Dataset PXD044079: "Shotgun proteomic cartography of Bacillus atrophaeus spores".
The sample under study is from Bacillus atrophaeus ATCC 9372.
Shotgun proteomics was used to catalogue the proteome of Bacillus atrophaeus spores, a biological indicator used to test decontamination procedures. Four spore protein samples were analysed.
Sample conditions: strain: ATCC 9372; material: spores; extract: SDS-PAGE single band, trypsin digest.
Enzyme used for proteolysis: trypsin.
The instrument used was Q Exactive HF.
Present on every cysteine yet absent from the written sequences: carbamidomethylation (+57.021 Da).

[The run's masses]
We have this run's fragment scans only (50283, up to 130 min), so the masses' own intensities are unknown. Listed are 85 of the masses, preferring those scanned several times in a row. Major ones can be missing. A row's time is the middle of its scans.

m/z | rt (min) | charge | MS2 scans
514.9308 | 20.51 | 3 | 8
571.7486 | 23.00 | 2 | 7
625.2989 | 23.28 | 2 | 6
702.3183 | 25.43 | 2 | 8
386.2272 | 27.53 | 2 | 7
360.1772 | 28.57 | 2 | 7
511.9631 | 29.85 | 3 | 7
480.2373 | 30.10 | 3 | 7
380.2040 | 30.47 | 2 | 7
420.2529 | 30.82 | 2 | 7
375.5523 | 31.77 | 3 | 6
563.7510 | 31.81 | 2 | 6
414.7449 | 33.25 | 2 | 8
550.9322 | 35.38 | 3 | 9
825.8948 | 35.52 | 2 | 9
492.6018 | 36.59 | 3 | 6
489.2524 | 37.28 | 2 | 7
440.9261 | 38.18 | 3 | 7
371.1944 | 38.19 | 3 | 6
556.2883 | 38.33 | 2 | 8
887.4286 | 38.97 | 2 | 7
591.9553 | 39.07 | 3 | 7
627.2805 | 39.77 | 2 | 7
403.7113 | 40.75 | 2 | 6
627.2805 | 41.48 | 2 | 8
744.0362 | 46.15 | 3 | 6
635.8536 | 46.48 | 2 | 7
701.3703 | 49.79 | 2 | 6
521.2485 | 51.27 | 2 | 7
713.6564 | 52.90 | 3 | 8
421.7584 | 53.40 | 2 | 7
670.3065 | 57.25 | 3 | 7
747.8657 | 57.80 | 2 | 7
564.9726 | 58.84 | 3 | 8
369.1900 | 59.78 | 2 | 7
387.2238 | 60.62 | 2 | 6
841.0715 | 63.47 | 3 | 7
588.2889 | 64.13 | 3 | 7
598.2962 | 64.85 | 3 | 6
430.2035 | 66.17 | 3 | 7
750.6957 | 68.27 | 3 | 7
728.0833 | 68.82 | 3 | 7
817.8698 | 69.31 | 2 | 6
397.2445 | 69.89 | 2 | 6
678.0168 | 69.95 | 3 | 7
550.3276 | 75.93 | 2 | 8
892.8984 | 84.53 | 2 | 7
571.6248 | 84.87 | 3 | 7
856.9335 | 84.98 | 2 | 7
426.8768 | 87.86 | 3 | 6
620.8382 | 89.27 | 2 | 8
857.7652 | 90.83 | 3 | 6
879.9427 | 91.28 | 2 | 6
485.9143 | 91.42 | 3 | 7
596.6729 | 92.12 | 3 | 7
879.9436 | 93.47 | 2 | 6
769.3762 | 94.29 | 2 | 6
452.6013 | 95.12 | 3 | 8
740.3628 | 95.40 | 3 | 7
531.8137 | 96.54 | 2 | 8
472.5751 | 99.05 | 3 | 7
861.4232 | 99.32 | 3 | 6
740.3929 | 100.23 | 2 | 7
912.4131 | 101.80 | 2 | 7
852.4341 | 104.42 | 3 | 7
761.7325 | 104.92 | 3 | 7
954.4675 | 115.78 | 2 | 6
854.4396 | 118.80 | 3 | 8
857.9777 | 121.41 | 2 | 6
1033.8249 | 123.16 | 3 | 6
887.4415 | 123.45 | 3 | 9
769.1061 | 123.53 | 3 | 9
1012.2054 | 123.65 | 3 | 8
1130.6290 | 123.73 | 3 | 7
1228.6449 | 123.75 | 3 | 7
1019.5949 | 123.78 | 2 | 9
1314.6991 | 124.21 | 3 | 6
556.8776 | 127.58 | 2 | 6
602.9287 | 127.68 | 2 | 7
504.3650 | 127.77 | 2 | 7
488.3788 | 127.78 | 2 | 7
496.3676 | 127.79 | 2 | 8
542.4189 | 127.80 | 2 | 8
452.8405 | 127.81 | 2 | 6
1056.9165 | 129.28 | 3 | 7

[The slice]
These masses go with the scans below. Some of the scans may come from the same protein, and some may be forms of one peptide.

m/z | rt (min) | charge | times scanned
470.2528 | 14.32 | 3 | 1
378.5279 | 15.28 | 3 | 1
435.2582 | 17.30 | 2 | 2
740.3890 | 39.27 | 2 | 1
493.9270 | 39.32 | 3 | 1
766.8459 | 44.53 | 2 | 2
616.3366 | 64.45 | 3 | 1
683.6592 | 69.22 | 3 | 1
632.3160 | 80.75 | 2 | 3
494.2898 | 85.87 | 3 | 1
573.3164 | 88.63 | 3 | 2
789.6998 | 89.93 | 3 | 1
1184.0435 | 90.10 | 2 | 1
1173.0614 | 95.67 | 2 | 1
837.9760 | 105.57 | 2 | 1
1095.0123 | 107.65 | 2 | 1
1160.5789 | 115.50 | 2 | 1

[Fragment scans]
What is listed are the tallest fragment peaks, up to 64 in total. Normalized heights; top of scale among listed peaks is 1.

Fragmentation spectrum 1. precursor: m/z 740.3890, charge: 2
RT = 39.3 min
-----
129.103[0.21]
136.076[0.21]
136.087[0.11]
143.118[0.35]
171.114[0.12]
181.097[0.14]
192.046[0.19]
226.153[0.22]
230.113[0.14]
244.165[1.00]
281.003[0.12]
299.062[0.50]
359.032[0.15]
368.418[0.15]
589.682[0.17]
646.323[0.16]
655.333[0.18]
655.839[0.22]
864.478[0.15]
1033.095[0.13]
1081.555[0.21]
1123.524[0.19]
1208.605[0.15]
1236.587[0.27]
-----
Peak assignments:
y2 244.165
y7 864.478
y10 1208.605
y11^2 655.333
b2 171.114
b10 1123.524
y1-H2O 129.103
y2-H2O 226.153
y11-H2O^2 646.323
a2 143.118
int. TQ 230.113
immonium Y 136.076
y11^2 M+1 655.839
Call: AVTQSESKYEIPK
Confidence: fairly high, 90%
From: HTH cro/C1-type domain-containing protein (BATR1942_06255, A0ABM5LWZ9)

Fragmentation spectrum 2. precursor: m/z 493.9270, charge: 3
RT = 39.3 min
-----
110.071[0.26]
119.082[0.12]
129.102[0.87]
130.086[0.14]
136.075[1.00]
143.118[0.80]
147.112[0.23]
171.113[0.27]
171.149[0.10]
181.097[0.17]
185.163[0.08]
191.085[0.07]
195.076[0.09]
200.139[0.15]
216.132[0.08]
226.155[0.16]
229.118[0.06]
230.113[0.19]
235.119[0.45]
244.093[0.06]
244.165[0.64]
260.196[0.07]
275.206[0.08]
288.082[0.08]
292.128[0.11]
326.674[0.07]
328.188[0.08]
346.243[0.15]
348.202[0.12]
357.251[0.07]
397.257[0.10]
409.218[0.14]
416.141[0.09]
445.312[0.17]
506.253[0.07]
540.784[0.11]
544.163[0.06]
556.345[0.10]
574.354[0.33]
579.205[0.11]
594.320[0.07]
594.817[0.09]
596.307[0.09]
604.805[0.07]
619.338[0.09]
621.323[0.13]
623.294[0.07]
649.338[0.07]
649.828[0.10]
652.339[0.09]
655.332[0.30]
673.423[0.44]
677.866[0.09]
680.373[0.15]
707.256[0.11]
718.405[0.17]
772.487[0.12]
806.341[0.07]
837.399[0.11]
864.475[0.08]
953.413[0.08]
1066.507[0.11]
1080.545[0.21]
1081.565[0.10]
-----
The same neutral mass as scan 1, in a different charge state and at about the same time. Recurring here: scan 1's b2, y2, y7 and y11^2.
Peak assignments:
y1 147.112
y2 244.165
y3 357.251
y7 864.475
y9 1080.545
y9^2 540.784
y10^2 604.805
y11^2 655.332
b2 171.113
y1-H2O 129.102
y1-NH3 130.086
y2-H2O 226.155
y10-NH3^2 596.307
a2 143.118
immonium Y 136.075
Call: AVTQSESKYEIPK
Confidence: high, 99%
From: HTH cro/C1-type domain-containing protein (BATR1942_06255, A0ABM5LWZ9)
Another precursor seems to contribute: YQDGDQVVEVAKK/3 at m/z 493.59, with y2 275.206, b2 292.128, y3 346.243, y4 445.312, y5 574.354, b5 579.205, y6 673.423, b6 707.256, y7 772.487

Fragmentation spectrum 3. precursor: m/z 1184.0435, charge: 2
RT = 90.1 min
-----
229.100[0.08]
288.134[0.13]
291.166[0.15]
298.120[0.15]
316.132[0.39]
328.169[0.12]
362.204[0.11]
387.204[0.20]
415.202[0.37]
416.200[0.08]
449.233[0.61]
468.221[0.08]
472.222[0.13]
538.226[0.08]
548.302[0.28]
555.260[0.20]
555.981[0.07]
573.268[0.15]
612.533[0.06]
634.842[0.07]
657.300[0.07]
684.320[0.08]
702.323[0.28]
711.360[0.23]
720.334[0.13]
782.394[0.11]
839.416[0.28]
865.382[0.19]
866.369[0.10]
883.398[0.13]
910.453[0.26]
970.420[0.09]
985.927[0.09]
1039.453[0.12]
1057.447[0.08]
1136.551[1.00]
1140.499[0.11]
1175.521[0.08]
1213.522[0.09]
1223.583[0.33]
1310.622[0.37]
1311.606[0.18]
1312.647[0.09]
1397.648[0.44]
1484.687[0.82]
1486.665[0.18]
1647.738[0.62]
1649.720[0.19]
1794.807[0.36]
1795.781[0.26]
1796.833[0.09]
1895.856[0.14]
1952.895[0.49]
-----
Peak assignments:
y3 291.166
y4 362.204
y5 449.233
y6 548.302
y7 711.360
y8 782.394
y9 839.416
y10 910.453
y12 1136.551
y13 1223.583
y14 1310.622
y15 1397.648
y16 1484.687
y17 1647.738
y18 1794.807
y19 1895.856
y20 1952.895
b3 316.132
b4 415.202
b5 472.222
b6 573.268
b7 720.334
b8 883.398
b9 970.420
b10 1057.447
b3-H2O 298.120
b6-H2O 555.260
b7-H2O 702.323
b8-H2O 865.382
b10-H2O 1039.453
b12-H2O 1213.522
a3 288.134
a4 387.204
prec-NH3^2 1175.521
int. PM 229.100
int. PMV 328.169
Call: SPMVGTFYSSSSPEAGAYVSAGSK
Confidence: high, 99%
From: Biotin carboxyl carrier protein of acetyl-CoA carboxylase (BATR1942_10490, A0ABM5LYV8)

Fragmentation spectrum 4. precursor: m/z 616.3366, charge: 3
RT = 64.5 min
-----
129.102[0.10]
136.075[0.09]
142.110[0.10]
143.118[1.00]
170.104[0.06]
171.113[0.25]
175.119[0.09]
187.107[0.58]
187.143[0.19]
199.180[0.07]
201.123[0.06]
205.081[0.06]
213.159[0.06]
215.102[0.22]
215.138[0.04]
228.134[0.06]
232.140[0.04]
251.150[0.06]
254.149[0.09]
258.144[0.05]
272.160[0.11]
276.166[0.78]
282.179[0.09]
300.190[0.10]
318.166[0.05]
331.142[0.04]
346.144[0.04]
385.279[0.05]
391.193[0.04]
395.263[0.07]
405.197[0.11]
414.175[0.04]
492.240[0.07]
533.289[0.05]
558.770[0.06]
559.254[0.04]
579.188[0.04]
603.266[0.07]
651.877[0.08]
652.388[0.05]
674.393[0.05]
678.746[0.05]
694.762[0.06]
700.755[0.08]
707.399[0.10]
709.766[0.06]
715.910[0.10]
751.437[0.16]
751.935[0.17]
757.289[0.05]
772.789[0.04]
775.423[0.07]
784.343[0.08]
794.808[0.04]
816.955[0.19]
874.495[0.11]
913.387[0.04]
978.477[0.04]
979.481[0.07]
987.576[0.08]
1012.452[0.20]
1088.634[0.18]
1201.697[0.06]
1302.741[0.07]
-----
Peak assignments:
y3 405.197
y4 533.289
y6 775.423
y7 874.495
y8 987.576
y9 1088.634
y10 1201.697
y11 1302.741
y11^2 651.877
y12^2 715.910
y13^2 751.437
y14^2 816.955
b2 215.102
b3 346.144
y1-H2O 129.102
y2-H2O 258.144
y12-NH3^2 707.399
a2 187.107
int. MAQ 331.142
y13^2 M+1 751.935
Call: DVMAQTITIVNKKEEK
Confidence: high, 99%
From: HTH cro/C1-type domain-containing protein (BATR1942_06255, A0ABM5LWZ9)

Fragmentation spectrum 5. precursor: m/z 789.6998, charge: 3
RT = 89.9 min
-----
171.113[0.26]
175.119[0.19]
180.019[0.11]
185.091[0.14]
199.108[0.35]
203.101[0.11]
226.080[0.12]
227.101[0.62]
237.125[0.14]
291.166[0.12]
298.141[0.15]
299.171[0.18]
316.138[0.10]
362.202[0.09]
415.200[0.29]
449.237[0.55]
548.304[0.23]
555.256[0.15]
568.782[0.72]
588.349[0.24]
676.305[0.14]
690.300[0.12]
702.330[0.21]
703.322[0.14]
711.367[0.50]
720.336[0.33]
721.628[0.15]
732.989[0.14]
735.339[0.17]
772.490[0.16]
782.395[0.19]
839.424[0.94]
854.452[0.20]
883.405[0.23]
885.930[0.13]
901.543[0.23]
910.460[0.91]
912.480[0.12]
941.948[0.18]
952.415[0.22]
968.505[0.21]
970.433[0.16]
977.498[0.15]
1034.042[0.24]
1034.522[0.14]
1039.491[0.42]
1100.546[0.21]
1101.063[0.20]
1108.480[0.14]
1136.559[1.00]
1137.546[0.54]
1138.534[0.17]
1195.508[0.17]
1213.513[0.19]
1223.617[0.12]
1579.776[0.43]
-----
Same neutral mass as scan 3, at another charge and at about the same time. Recurring here: scan 3's y4, y5, y6, y7, y8, y9, y10 and y12.
Peak assignments:
y3 291.166
y4 362.202
y5 449.237
y6 548.304
y7 711.367
y8 782.395
y9 839.424
y10 910.460
y11 1039.491
y12 1136.559
y12^2 568.782
b2 185.091
b4 415.200
b7 720.336
b8 883.405
b9 970.433
b6-H2O 555.256
b7-H2O 702.330
b9-H2O 952.415
b12-H2O 1213.513
int. PE-CO 199.108
int. PE 227.101
int. PEA 298.141
Call: SPMVGTFYSSSSPEAGAYVSAGSK
Confidence: high, 99%
From: Biotin carboxyl carrier protein of acetyl-CoA carboxylase (BATR1942_10490, A0ABM5LYV8)

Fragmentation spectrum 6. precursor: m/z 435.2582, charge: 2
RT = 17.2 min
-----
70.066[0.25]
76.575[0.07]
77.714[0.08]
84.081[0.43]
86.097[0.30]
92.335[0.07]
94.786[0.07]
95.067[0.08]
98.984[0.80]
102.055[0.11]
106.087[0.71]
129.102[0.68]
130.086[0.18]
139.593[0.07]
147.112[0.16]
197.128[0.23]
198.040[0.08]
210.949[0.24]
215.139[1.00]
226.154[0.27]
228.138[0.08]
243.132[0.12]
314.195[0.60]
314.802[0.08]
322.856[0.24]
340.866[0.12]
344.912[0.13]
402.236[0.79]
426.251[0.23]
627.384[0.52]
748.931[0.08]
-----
Peak assignments:
y1 147.112
y4 402.236
y6 627.384
y6^2 314.195
b2 243.132
y1-H2O 129.102
y1-NH3 130.086
a1 102.055
a2 215.139
prec-H2O^2 426.251
int. PK 226.154
immonium P 70.066
immonium K-NH3 84.081
immonium L/I 86.097
Call: ELPKPASK
Confidence: fairly high, 90%
From: HTH cro/C1-type domain-containing protein (BATR1942_06255, A0ABM5LWZ9)

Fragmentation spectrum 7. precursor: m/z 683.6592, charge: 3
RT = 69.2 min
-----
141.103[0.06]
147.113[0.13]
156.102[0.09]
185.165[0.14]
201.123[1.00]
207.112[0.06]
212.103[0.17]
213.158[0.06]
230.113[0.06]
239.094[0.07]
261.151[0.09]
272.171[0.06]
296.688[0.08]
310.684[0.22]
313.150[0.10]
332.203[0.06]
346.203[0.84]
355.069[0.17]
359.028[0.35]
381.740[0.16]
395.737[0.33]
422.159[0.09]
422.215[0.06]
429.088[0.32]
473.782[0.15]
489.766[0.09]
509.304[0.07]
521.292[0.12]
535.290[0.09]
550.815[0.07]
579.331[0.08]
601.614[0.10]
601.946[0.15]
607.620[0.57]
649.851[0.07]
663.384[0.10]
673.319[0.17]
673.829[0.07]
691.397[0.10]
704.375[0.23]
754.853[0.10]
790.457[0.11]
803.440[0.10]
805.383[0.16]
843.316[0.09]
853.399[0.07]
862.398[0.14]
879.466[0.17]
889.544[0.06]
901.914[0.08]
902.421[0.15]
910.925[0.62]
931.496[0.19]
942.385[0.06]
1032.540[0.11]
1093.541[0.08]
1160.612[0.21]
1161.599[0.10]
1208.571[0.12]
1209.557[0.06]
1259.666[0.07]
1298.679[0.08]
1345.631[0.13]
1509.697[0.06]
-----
Peak assignments:
y1 147.113
y4 422.215
y5 535.290
y6 663.384
y6^2 332.203
y8 879.466
y9^2 489.766
y10 1093.541
y11 1208.571
y12 1345.631
y12^2 673.319
y13^2 754.853
y14^2 805.383
y15^2 862.398
y16^2 910.925
y16^3 607.620
y15-H2O^2 853.399
y16-H2O^2 901.914
y16-NH3^2 902.421
a2 201.123
int. PNT 313.150
Call: DIPNTYHDDVSEKLSGMK
Confidence: high, 99%
From: HTH cro/C1-type domain-containing protein (BATR1942_06255, A0ABM5LWZ9)
Another precursor seems to contribute: GRGLHVAVVGATGAVGQQMLK/3 at m/z 683.72, with b5 521.292, b7 691.397, y6 704.375, y7 803.440, y9 931.496, y12 1160.612, y13 1259.666

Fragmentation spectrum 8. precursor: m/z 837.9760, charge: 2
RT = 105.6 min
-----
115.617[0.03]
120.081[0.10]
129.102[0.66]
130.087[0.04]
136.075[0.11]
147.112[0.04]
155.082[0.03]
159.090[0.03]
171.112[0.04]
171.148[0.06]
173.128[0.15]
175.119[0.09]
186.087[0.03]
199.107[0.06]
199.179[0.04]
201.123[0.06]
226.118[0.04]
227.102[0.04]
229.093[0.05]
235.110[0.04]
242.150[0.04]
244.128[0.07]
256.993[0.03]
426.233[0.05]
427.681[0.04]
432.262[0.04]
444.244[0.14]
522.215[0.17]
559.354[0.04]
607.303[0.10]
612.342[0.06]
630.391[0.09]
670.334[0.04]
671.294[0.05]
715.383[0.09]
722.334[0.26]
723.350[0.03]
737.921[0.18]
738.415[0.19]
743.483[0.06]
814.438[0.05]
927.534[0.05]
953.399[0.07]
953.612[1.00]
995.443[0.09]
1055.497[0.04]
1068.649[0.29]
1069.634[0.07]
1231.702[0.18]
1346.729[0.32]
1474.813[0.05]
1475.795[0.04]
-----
Peak assignments:
y1 175.119
y5 559.354
y6 630.391
y7 743.483
y9 953.612
y10 1068.649
y11 1231.702
y12 1346.729
y13 1474.813
y13^2 737.921
b2 201.123
b4 444.244
b5 607.303
b6 722.334
b4-H2O 426.233
a2 173.128
int. KD 244.128
int. KDYD 522.215
immonium Y 136.075
Call: SIKDYDPILATVIAR
Confidence: high, 99%
From: Cell shape-determining protein MreC (BATR1942_11775, A0ABM5LZH0)

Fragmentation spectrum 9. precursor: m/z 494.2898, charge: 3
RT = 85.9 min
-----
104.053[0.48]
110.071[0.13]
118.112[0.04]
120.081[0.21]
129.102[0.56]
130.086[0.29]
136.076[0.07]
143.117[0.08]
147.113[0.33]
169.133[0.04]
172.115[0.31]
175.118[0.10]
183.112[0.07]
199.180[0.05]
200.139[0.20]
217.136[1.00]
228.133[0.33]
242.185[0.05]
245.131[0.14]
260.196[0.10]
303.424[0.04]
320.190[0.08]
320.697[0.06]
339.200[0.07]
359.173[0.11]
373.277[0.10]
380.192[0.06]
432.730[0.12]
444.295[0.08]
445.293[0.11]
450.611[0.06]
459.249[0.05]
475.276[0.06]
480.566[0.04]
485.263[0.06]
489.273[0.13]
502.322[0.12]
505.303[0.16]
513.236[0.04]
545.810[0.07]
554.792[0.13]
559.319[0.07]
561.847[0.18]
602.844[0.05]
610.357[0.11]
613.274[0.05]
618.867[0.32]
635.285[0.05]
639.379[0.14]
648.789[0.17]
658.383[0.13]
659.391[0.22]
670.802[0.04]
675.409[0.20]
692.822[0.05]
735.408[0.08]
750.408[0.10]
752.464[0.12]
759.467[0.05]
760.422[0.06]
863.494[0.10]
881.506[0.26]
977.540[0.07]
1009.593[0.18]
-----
Peak assignments:
y1 147.113
y2 260.196
y3 373.277
y4 502.322
y5 639.379
y5^2 320.190
y6 752.464
y7 881.506
y8 1009.593
y8^2 505.303
y9^2 561.847
y10^2 618.867
y11^2 675.409
y11^3 450.611
b2 245.131
b3 359.173
b9^2 554.792
y1-H2O 129.102
y1-NH3 130.086
y2-H2O 242.185
y7-H2O 863.494
y10-NH3^2 610.357
a2 217.136
int. EIH 380.192
immonium M 104.053
immonium H 110.071
Call: MLNLKEIHELIK
Confidence: high, 99%
From: Biotin carboxyl carrier protein of acetyl-CoA carboxylase (BATR1942_10490, A0ABM5LYV8)
Another precursor seems to contribute: GGLVVDIGVR/2 at m/z 492.80, with y1 175.118, b3 228.133, y4 444.295, y5 559.319, y6 658.383

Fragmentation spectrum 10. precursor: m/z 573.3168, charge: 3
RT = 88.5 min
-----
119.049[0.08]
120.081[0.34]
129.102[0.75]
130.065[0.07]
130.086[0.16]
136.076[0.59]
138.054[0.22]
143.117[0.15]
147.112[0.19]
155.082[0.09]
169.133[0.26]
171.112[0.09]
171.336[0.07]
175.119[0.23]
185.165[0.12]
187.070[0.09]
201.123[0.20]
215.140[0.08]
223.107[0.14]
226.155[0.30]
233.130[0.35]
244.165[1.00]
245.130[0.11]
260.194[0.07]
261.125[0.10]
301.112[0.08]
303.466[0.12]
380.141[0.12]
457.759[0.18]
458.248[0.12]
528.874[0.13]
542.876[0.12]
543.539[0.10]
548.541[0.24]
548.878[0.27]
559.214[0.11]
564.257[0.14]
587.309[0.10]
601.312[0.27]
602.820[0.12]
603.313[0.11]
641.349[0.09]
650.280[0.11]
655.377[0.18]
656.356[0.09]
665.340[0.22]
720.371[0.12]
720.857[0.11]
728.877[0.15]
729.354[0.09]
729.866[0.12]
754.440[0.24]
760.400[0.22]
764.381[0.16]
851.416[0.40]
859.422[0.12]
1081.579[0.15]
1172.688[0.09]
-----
Peak assignments:
y1 147.112
y2 244.165
y5 601.312
y6 764.381
y7 851.416
b6 655.377
b7 754.440
y1-H2O 129.102
y1-NH3 130.086
y13-H2O^2 729.866
b3-H2O^2 169.133
b4-H2O^2 226.155
b13-H2O^2 728.877
int. NGE 301.112
int. SYE 380.141
immonium Y 136.076
Call: IKINGEVLSYELDPK
Confidence: high, 99%
From: HTH cro/C1-type domain-containing protein (BATR1942_06255, A0ABM5LWZ9)

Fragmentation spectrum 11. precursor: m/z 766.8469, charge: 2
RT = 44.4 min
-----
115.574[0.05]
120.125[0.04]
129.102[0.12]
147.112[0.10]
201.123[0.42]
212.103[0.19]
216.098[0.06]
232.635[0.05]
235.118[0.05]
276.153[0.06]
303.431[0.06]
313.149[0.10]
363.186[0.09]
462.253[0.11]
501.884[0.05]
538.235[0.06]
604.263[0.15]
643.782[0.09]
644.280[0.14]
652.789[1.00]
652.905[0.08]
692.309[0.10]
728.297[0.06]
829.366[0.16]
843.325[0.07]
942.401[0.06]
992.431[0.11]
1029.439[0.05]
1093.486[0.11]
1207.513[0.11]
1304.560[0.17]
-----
Relative to scan 7, the neutral mass is about 516.28 Da lighter. Shared peaks include that scan's y1. Shifted by that mass, divided by the ion's charge: scan 7's y8 to 363.186 (y3 here), y11 to 692.309 (y6 here), y12 to 829.366 (y7 here), y15^2 to 604.263 (y10^2 here), y16^2 to 652.789 (y11^2 here).
Peak assignments:
y1 147.112
y2 276.153
y3 363.186
y4 462.253
y6 692.309
y7 829.366
y8 992.431
y9 1093.486
y10 1207.513
y10^2 604.263
y11 1304.560
y11^2 652.789
y1-H2O 129.102
y9-H2O^2 538.235
y11-H2O^2 643.782
y11-NH3^2 644.280
a2 201.123
int. PN 212.103
int. NT 216.098
int. PNT 313.149
int. PNTYHD 728.297
Call: DIPNTYHDDVSEK
Confidence: high, 99%
From: HTH cro/C1-type domain-containing protein (BATR1942_06255, A0ABM5LWZ9)

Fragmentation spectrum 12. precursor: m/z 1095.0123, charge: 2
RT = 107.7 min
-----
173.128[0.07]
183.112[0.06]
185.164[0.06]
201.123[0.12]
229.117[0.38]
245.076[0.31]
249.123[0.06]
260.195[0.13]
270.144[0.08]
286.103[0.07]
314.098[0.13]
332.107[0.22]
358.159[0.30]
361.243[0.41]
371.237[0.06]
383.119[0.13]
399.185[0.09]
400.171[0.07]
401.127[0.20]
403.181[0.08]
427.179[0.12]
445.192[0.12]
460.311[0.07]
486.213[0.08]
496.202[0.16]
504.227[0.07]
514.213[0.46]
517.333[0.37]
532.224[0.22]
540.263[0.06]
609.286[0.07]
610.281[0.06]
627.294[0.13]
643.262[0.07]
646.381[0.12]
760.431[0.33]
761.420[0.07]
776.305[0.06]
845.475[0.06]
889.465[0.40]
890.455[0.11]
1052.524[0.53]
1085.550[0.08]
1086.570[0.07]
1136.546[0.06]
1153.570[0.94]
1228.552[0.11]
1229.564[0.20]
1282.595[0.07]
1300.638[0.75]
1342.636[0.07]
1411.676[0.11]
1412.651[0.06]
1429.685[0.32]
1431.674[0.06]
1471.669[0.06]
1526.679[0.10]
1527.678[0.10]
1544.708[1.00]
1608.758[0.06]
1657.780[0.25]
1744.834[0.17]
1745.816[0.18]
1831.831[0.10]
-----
Peak assignments:
y2 260.195
y3 361.243
y4 460.311
y5 517.333
y6 646.381
y8 889.465
y9 1052.524
y10 1153.570
y11 1300.638
y12 1429.685
y13 1544.708
y14 1657.780
y15 1744.834
b2 229.117
b3 358.159
b4 445.192
b5 532.224
y10-NH3 1136.546
y12-H2O 1411.676
y12-NH3 1412.651
y13-NH3 1527.678
b4-H2O 427.179
b5-H2O 514.213
b6-H2O 627.294
a2 201.123
a5 504.227
int. DE 245.076
int. FT 249.123
int. DES-H2O 314.098
int. DES 332.107
int. SSID 403.181
Call: IDESSIDEFTYENEGVTLK
Confidence: high, 99%
From: Biotin carboxyl carrier protein of acetyl-CoA carboxylase (BATR1942_10490, A0ABM5LYV8)

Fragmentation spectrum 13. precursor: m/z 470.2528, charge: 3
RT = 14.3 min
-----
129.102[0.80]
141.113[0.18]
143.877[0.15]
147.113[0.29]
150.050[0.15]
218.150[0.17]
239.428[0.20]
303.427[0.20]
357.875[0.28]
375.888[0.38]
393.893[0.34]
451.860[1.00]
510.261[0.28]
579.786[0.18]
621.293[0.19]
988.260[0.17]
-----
Peak assignments:
y1 147.113
y2 218.150
y4 510.261
b2^2 129.102
y5-NH3 621.293
Call: KKLDGQTQYEAK
Confidence: fairly high, 90%
From: Cell shape-determining protein MreC (BATR1942_11775, A0ABM5LZH0)

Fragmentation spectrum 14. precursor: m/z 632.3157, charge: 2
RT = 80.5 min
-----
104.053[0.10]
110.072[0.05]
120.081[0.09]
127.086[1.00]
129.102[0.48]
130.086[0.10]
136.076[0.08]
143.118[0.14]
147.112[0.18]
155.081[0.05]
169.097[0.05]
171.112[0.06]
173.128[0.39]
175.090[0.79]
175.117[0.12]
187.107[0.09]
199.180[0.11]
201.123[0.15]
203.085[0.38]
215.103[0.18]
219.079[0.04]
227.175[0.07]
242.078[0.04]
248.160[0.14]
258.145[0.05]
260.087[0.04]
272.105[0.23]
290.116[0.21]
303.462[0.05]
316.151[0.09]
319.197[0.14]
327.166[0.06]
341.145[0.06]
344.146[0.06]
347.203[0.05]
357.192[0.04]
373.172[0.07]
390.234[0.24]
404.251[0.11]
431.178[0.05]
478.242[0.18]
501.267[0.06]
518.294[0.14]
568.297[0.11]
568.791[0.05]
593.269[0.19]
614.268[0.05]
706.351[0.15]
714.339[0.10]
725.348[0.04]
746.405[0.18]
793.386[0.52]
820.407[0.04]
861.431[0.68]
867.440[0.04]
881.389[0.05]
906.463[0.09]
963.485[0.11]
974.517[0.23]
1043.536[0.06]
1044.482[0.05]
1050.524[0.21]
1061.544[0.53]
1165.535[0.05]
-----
Peak assignments:
y1 147.112
y2 248.160
y3 319.197
y4 390.234
y5 518.294
y7 746.405
y8 861.431
y9 974.517
y10 1061.544
b2 203.085
b3 290.116
y1-H2O 129.102
y1-NH3 130.086
y5-NH3 501.267
y10-H2O 1043.536
b3-H2O 272.105
a2 175.090
int. SL-CO 173.128
int. SL 201.123
int. MS 219.079
int. SLD 316.151
int. LDD 344.146
int. SLDD 431.178
immonium M 104.053
Call: AMSLDDLQAATK
Confidence: high, 99%
From: HTH cro/C1-type domain-containing protein (BATR1942_06255, A0ABM5LWZ9)

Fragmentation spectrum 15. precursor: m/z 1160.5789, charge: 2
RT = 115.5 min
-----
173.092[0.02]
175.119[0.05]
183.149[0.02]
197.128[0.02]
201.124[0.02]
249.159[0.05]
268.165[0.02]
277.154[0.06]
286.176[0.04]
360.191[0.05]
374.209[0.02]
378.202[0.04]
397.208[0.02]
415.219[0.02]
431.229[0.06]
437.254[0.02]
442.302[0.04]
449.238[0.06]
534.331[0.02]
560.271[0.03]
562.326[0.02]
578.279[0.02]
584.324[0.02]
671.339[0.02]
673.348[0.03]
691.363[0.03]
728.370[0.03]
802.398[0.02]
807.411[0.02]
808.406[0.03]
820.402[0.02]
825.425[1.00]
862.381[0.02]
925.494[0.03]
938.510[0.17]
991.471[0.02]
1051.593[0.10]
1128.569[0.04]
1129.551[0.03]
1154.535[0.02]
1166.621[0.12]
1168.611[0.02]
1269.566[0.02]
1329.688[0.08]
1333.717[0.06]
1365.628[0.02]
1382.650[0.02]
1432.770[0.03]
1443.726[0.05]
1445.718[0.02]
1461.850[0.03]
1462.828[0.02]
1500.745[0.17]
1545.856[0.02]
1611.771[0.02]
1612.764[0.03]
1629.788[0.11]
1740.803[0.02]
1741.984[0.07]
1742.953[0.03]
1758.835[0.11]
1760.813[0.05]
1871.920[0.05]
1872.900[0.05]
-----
Peak assignments:
y1 175.119
y3 437.254
y4 584.324
y6 728.370
y7 825.425
y8 938.510
y9 1051.593
y10 1166.621
y11 1329.688
y12 1443.726
y13 1500.745
y14 1629.788
y15 1758.835
y16 1871.920
b2 277.154
b3 378.202
b4 449.238
b5 562.326
b6 691.363
b7 820.402
b9 991.471
b10 1154.535
b11 1269.566
b12 1382.650
y7-H2O 807.411
y7-NH3 808.406
y14-H2O 1611.771
y14-NH3 1612.764
b3-H2O 360.191
b4-H2O 431.229
b6-H2O 673.348
b7-H2O 802.398
b12-NH3 1365.628
a2 249.159
a5 534.331
int. TA 173.092
int. IPG 268.165
int. LTA 286.176
int. TALE 415.219
Call: YLTALEEGNYDIIPGSFYVR
Confidence: high, 99%
From: HTH cro/C1-type domain-containing protein (BATR1942_06255, A0ABM5LWZ9)

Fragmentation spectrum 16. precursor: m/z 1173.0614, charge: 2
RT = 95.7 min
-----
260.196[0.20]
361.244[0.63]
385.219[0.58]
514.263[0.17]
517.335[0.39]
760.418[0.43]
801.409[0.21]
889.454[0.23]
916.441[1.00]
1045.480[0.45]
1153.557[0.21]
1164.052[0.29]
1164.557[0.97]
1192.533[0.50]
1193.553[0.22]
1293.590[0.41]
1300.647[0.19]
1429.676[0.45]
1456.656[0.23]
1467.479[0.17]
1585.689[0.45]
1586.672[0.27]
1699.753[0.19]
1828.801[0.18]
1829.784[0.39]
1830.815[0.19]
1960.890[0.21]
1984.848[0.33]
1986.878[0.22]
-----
Relative to scan 12, this peptide measures about 156.10 Da heavier. Shared peaks include that scan's y2, y3, y5, y8, y10, y11 and y12. Shifted by that mass: scan 12's b2 to 385.219 (b3 here), b3 to 514.263 (b4 here).
Peak assignments:
y2 260.196
y3 361.244
y5 517.335
y7 760.418
y8 889.454
y10 1153.557
y11 1300.647
y12 1429.676
y17 1960.890
b3 385.219
b4 514.263
b7 801.409
b8 916.441
b9 1045.480
b10 1192.533
b11 1293.590
b12 1456.656
b13 1585.689
b14 1699.753
b15 1828.801
b17 1984.848
prec-H2O^2 1164.052
prec-NH3^2 1164.557
Call: RIDESSIDEFTYENEGVTLK
Confidence: high, 99%
From: Biotin carboxyl carrier protein of acetyl-CoA carboxylase (BATR1942_10490, A0ABM5LYV8)

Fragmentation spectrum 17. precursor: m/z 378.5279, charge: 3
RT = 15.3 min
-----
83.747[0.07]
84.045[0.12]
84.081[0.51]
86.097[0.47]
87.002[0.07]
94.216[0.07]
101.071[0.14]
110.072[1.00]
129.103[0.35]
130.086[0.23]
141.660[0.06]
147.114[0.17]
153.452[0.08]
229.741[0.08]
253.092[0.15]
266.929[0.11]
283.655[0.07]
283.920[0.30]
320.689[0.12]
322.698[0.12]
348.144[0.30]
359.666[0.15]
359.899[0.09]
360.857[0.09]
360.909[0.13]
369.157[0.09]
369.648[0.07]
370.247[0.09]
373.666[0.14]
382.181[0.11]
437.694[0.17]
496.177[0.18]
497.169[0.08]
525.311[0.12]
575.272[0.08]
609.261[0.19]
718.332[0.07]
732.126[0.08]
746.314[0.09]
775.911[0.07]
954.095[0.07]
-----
Peak assignments:
y1 147.114
y4 525.311
b2 253.092
b4 496.177
b5 609.261
b6 746.314
b6^2 373.666
b7^2 437.694
y1-H2O 129.103
y1-NH3 130.086
immonium E-H2O 84.045
immonium K-NH3 84.081
immonium L/I 86.097
immonium Q 101.071
immonium H 110.072
Call: HDENLHQIK
Confidence: high, 99%
From: Biotin carboxyl carrier protein of acetyl-CoA carboxylase (BATR1942_10490, A0ABM5LYV8)

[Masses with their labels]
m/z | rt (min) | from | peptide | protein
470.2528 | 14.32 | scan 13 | KKLDGQTQYEAK | Cell shape-determining protein MreC (A0ABM5LZH0)
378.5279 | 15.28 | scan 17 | HDENLHQIK | Biotin carboxyl carrier protein of acetyl-CoA carboxylase (A0ABM5LYV8)
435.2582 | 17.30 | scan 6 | ELPKPASK | HTH cro/C1-type domain-containing protein (A0ABM5LWZ9)
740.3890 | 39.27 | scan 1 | AVTQSESKYEIPK | HTH cro/C1-type domain-containing protein (A0ABM5LWZ9)
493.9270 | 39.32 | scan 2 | AVTQSESKYEIPK | HTH cro/C1-type domain-containing protein (A0ABM5LWZ9)
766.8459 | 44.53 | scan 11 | DIPNTYHDDVSEK | HTH cro/C1-type domain-containing protein (A0ABM5LWZ9)
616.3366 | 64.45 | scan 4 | DVMAQTITIVNKKEEK | HTH cro/C1-type domain-containing protein (A0ABM5LWZ9)
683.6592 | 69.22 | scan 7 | DIPNTYHDDVSEKLSGMK | HTH cro/C1-type domain-containing protein (A0ABM5LWZ9)
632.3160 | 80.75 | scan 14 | AMSLDDLQAATK | HTH cro/C1-type domain-containing protein (A0ABM5LWZ9)
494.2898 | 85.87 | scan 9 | MLNLKEIHELIK | Biotin carboxyl carrier protein of acetyl-CoA carboxylase (A0ABM5LYV8)
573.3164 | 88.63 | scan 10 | IKINGEVLSYELDPK | HTH cro/C1-type domain-containing protein (A0ABM5LWZ9)
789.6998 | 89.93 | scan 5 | SPMVGTFYSSSSPEAGAYVSAGSK | Biotin carboxyl carrier protein of acetyl-CoA carboxylase (A0ABM5LYV8)
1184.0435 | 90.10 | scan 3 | SPMVGTFYSSSSPEAGAYVSAGSK | Biotin carboxyl carrier protein of acetyl-CoA carboxylase (A0ABM5LYV8)
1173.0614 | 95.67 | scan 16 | RIDESSIDEFTYENEGVTLK | Biotin carboxyl carrier protein of acetyl-CoA carboxylase (A0ABM5LYV8)
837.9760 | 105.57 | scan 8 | SIKDYDPILATVIAR | Cell shape-determining protein MreC (A0ABM5LZH0)
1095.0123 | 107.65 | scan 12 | IDESSIDEFTYENEGVTLK | Biotin carboxyl carrier protein of acetyl-CoA carboxylase (A0ABM5LYV8)
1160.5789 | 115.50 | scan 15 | YLTALEEGNYDIIPGSFYVR | HTH cro/C1-type domain-containing protein (A0ABM5LWZ9)

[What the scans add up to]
- Scans 1, 2, 4, 6, 7, 10, 11, 14 and 15: 8 peptides of HTH cro/C1-type domain-containing protein (BATR1942_06255, A0ABM5LWZ9). These scans cover residues 16-27, 32-51, 75-92, 96-103, 146-158 and 273-303 of its 305 residues.
- Scans 3, 5, 9, 12, 16 and 17: 5 peptides of Biotin carboxyl carrier protein of acetyl-CoA carboxylase (BATR1942_10490, A0ABM5LYV8). These scans cover residues 1-32 and 75-107 of its 157 residues.
- Scans 8 and 13: 2 peptides of Cell shape-determining protein MreC (BATR1942_11775, A0ABM5LZH0). These scans cover residues 77-88 and 108-122 of its 290 residues.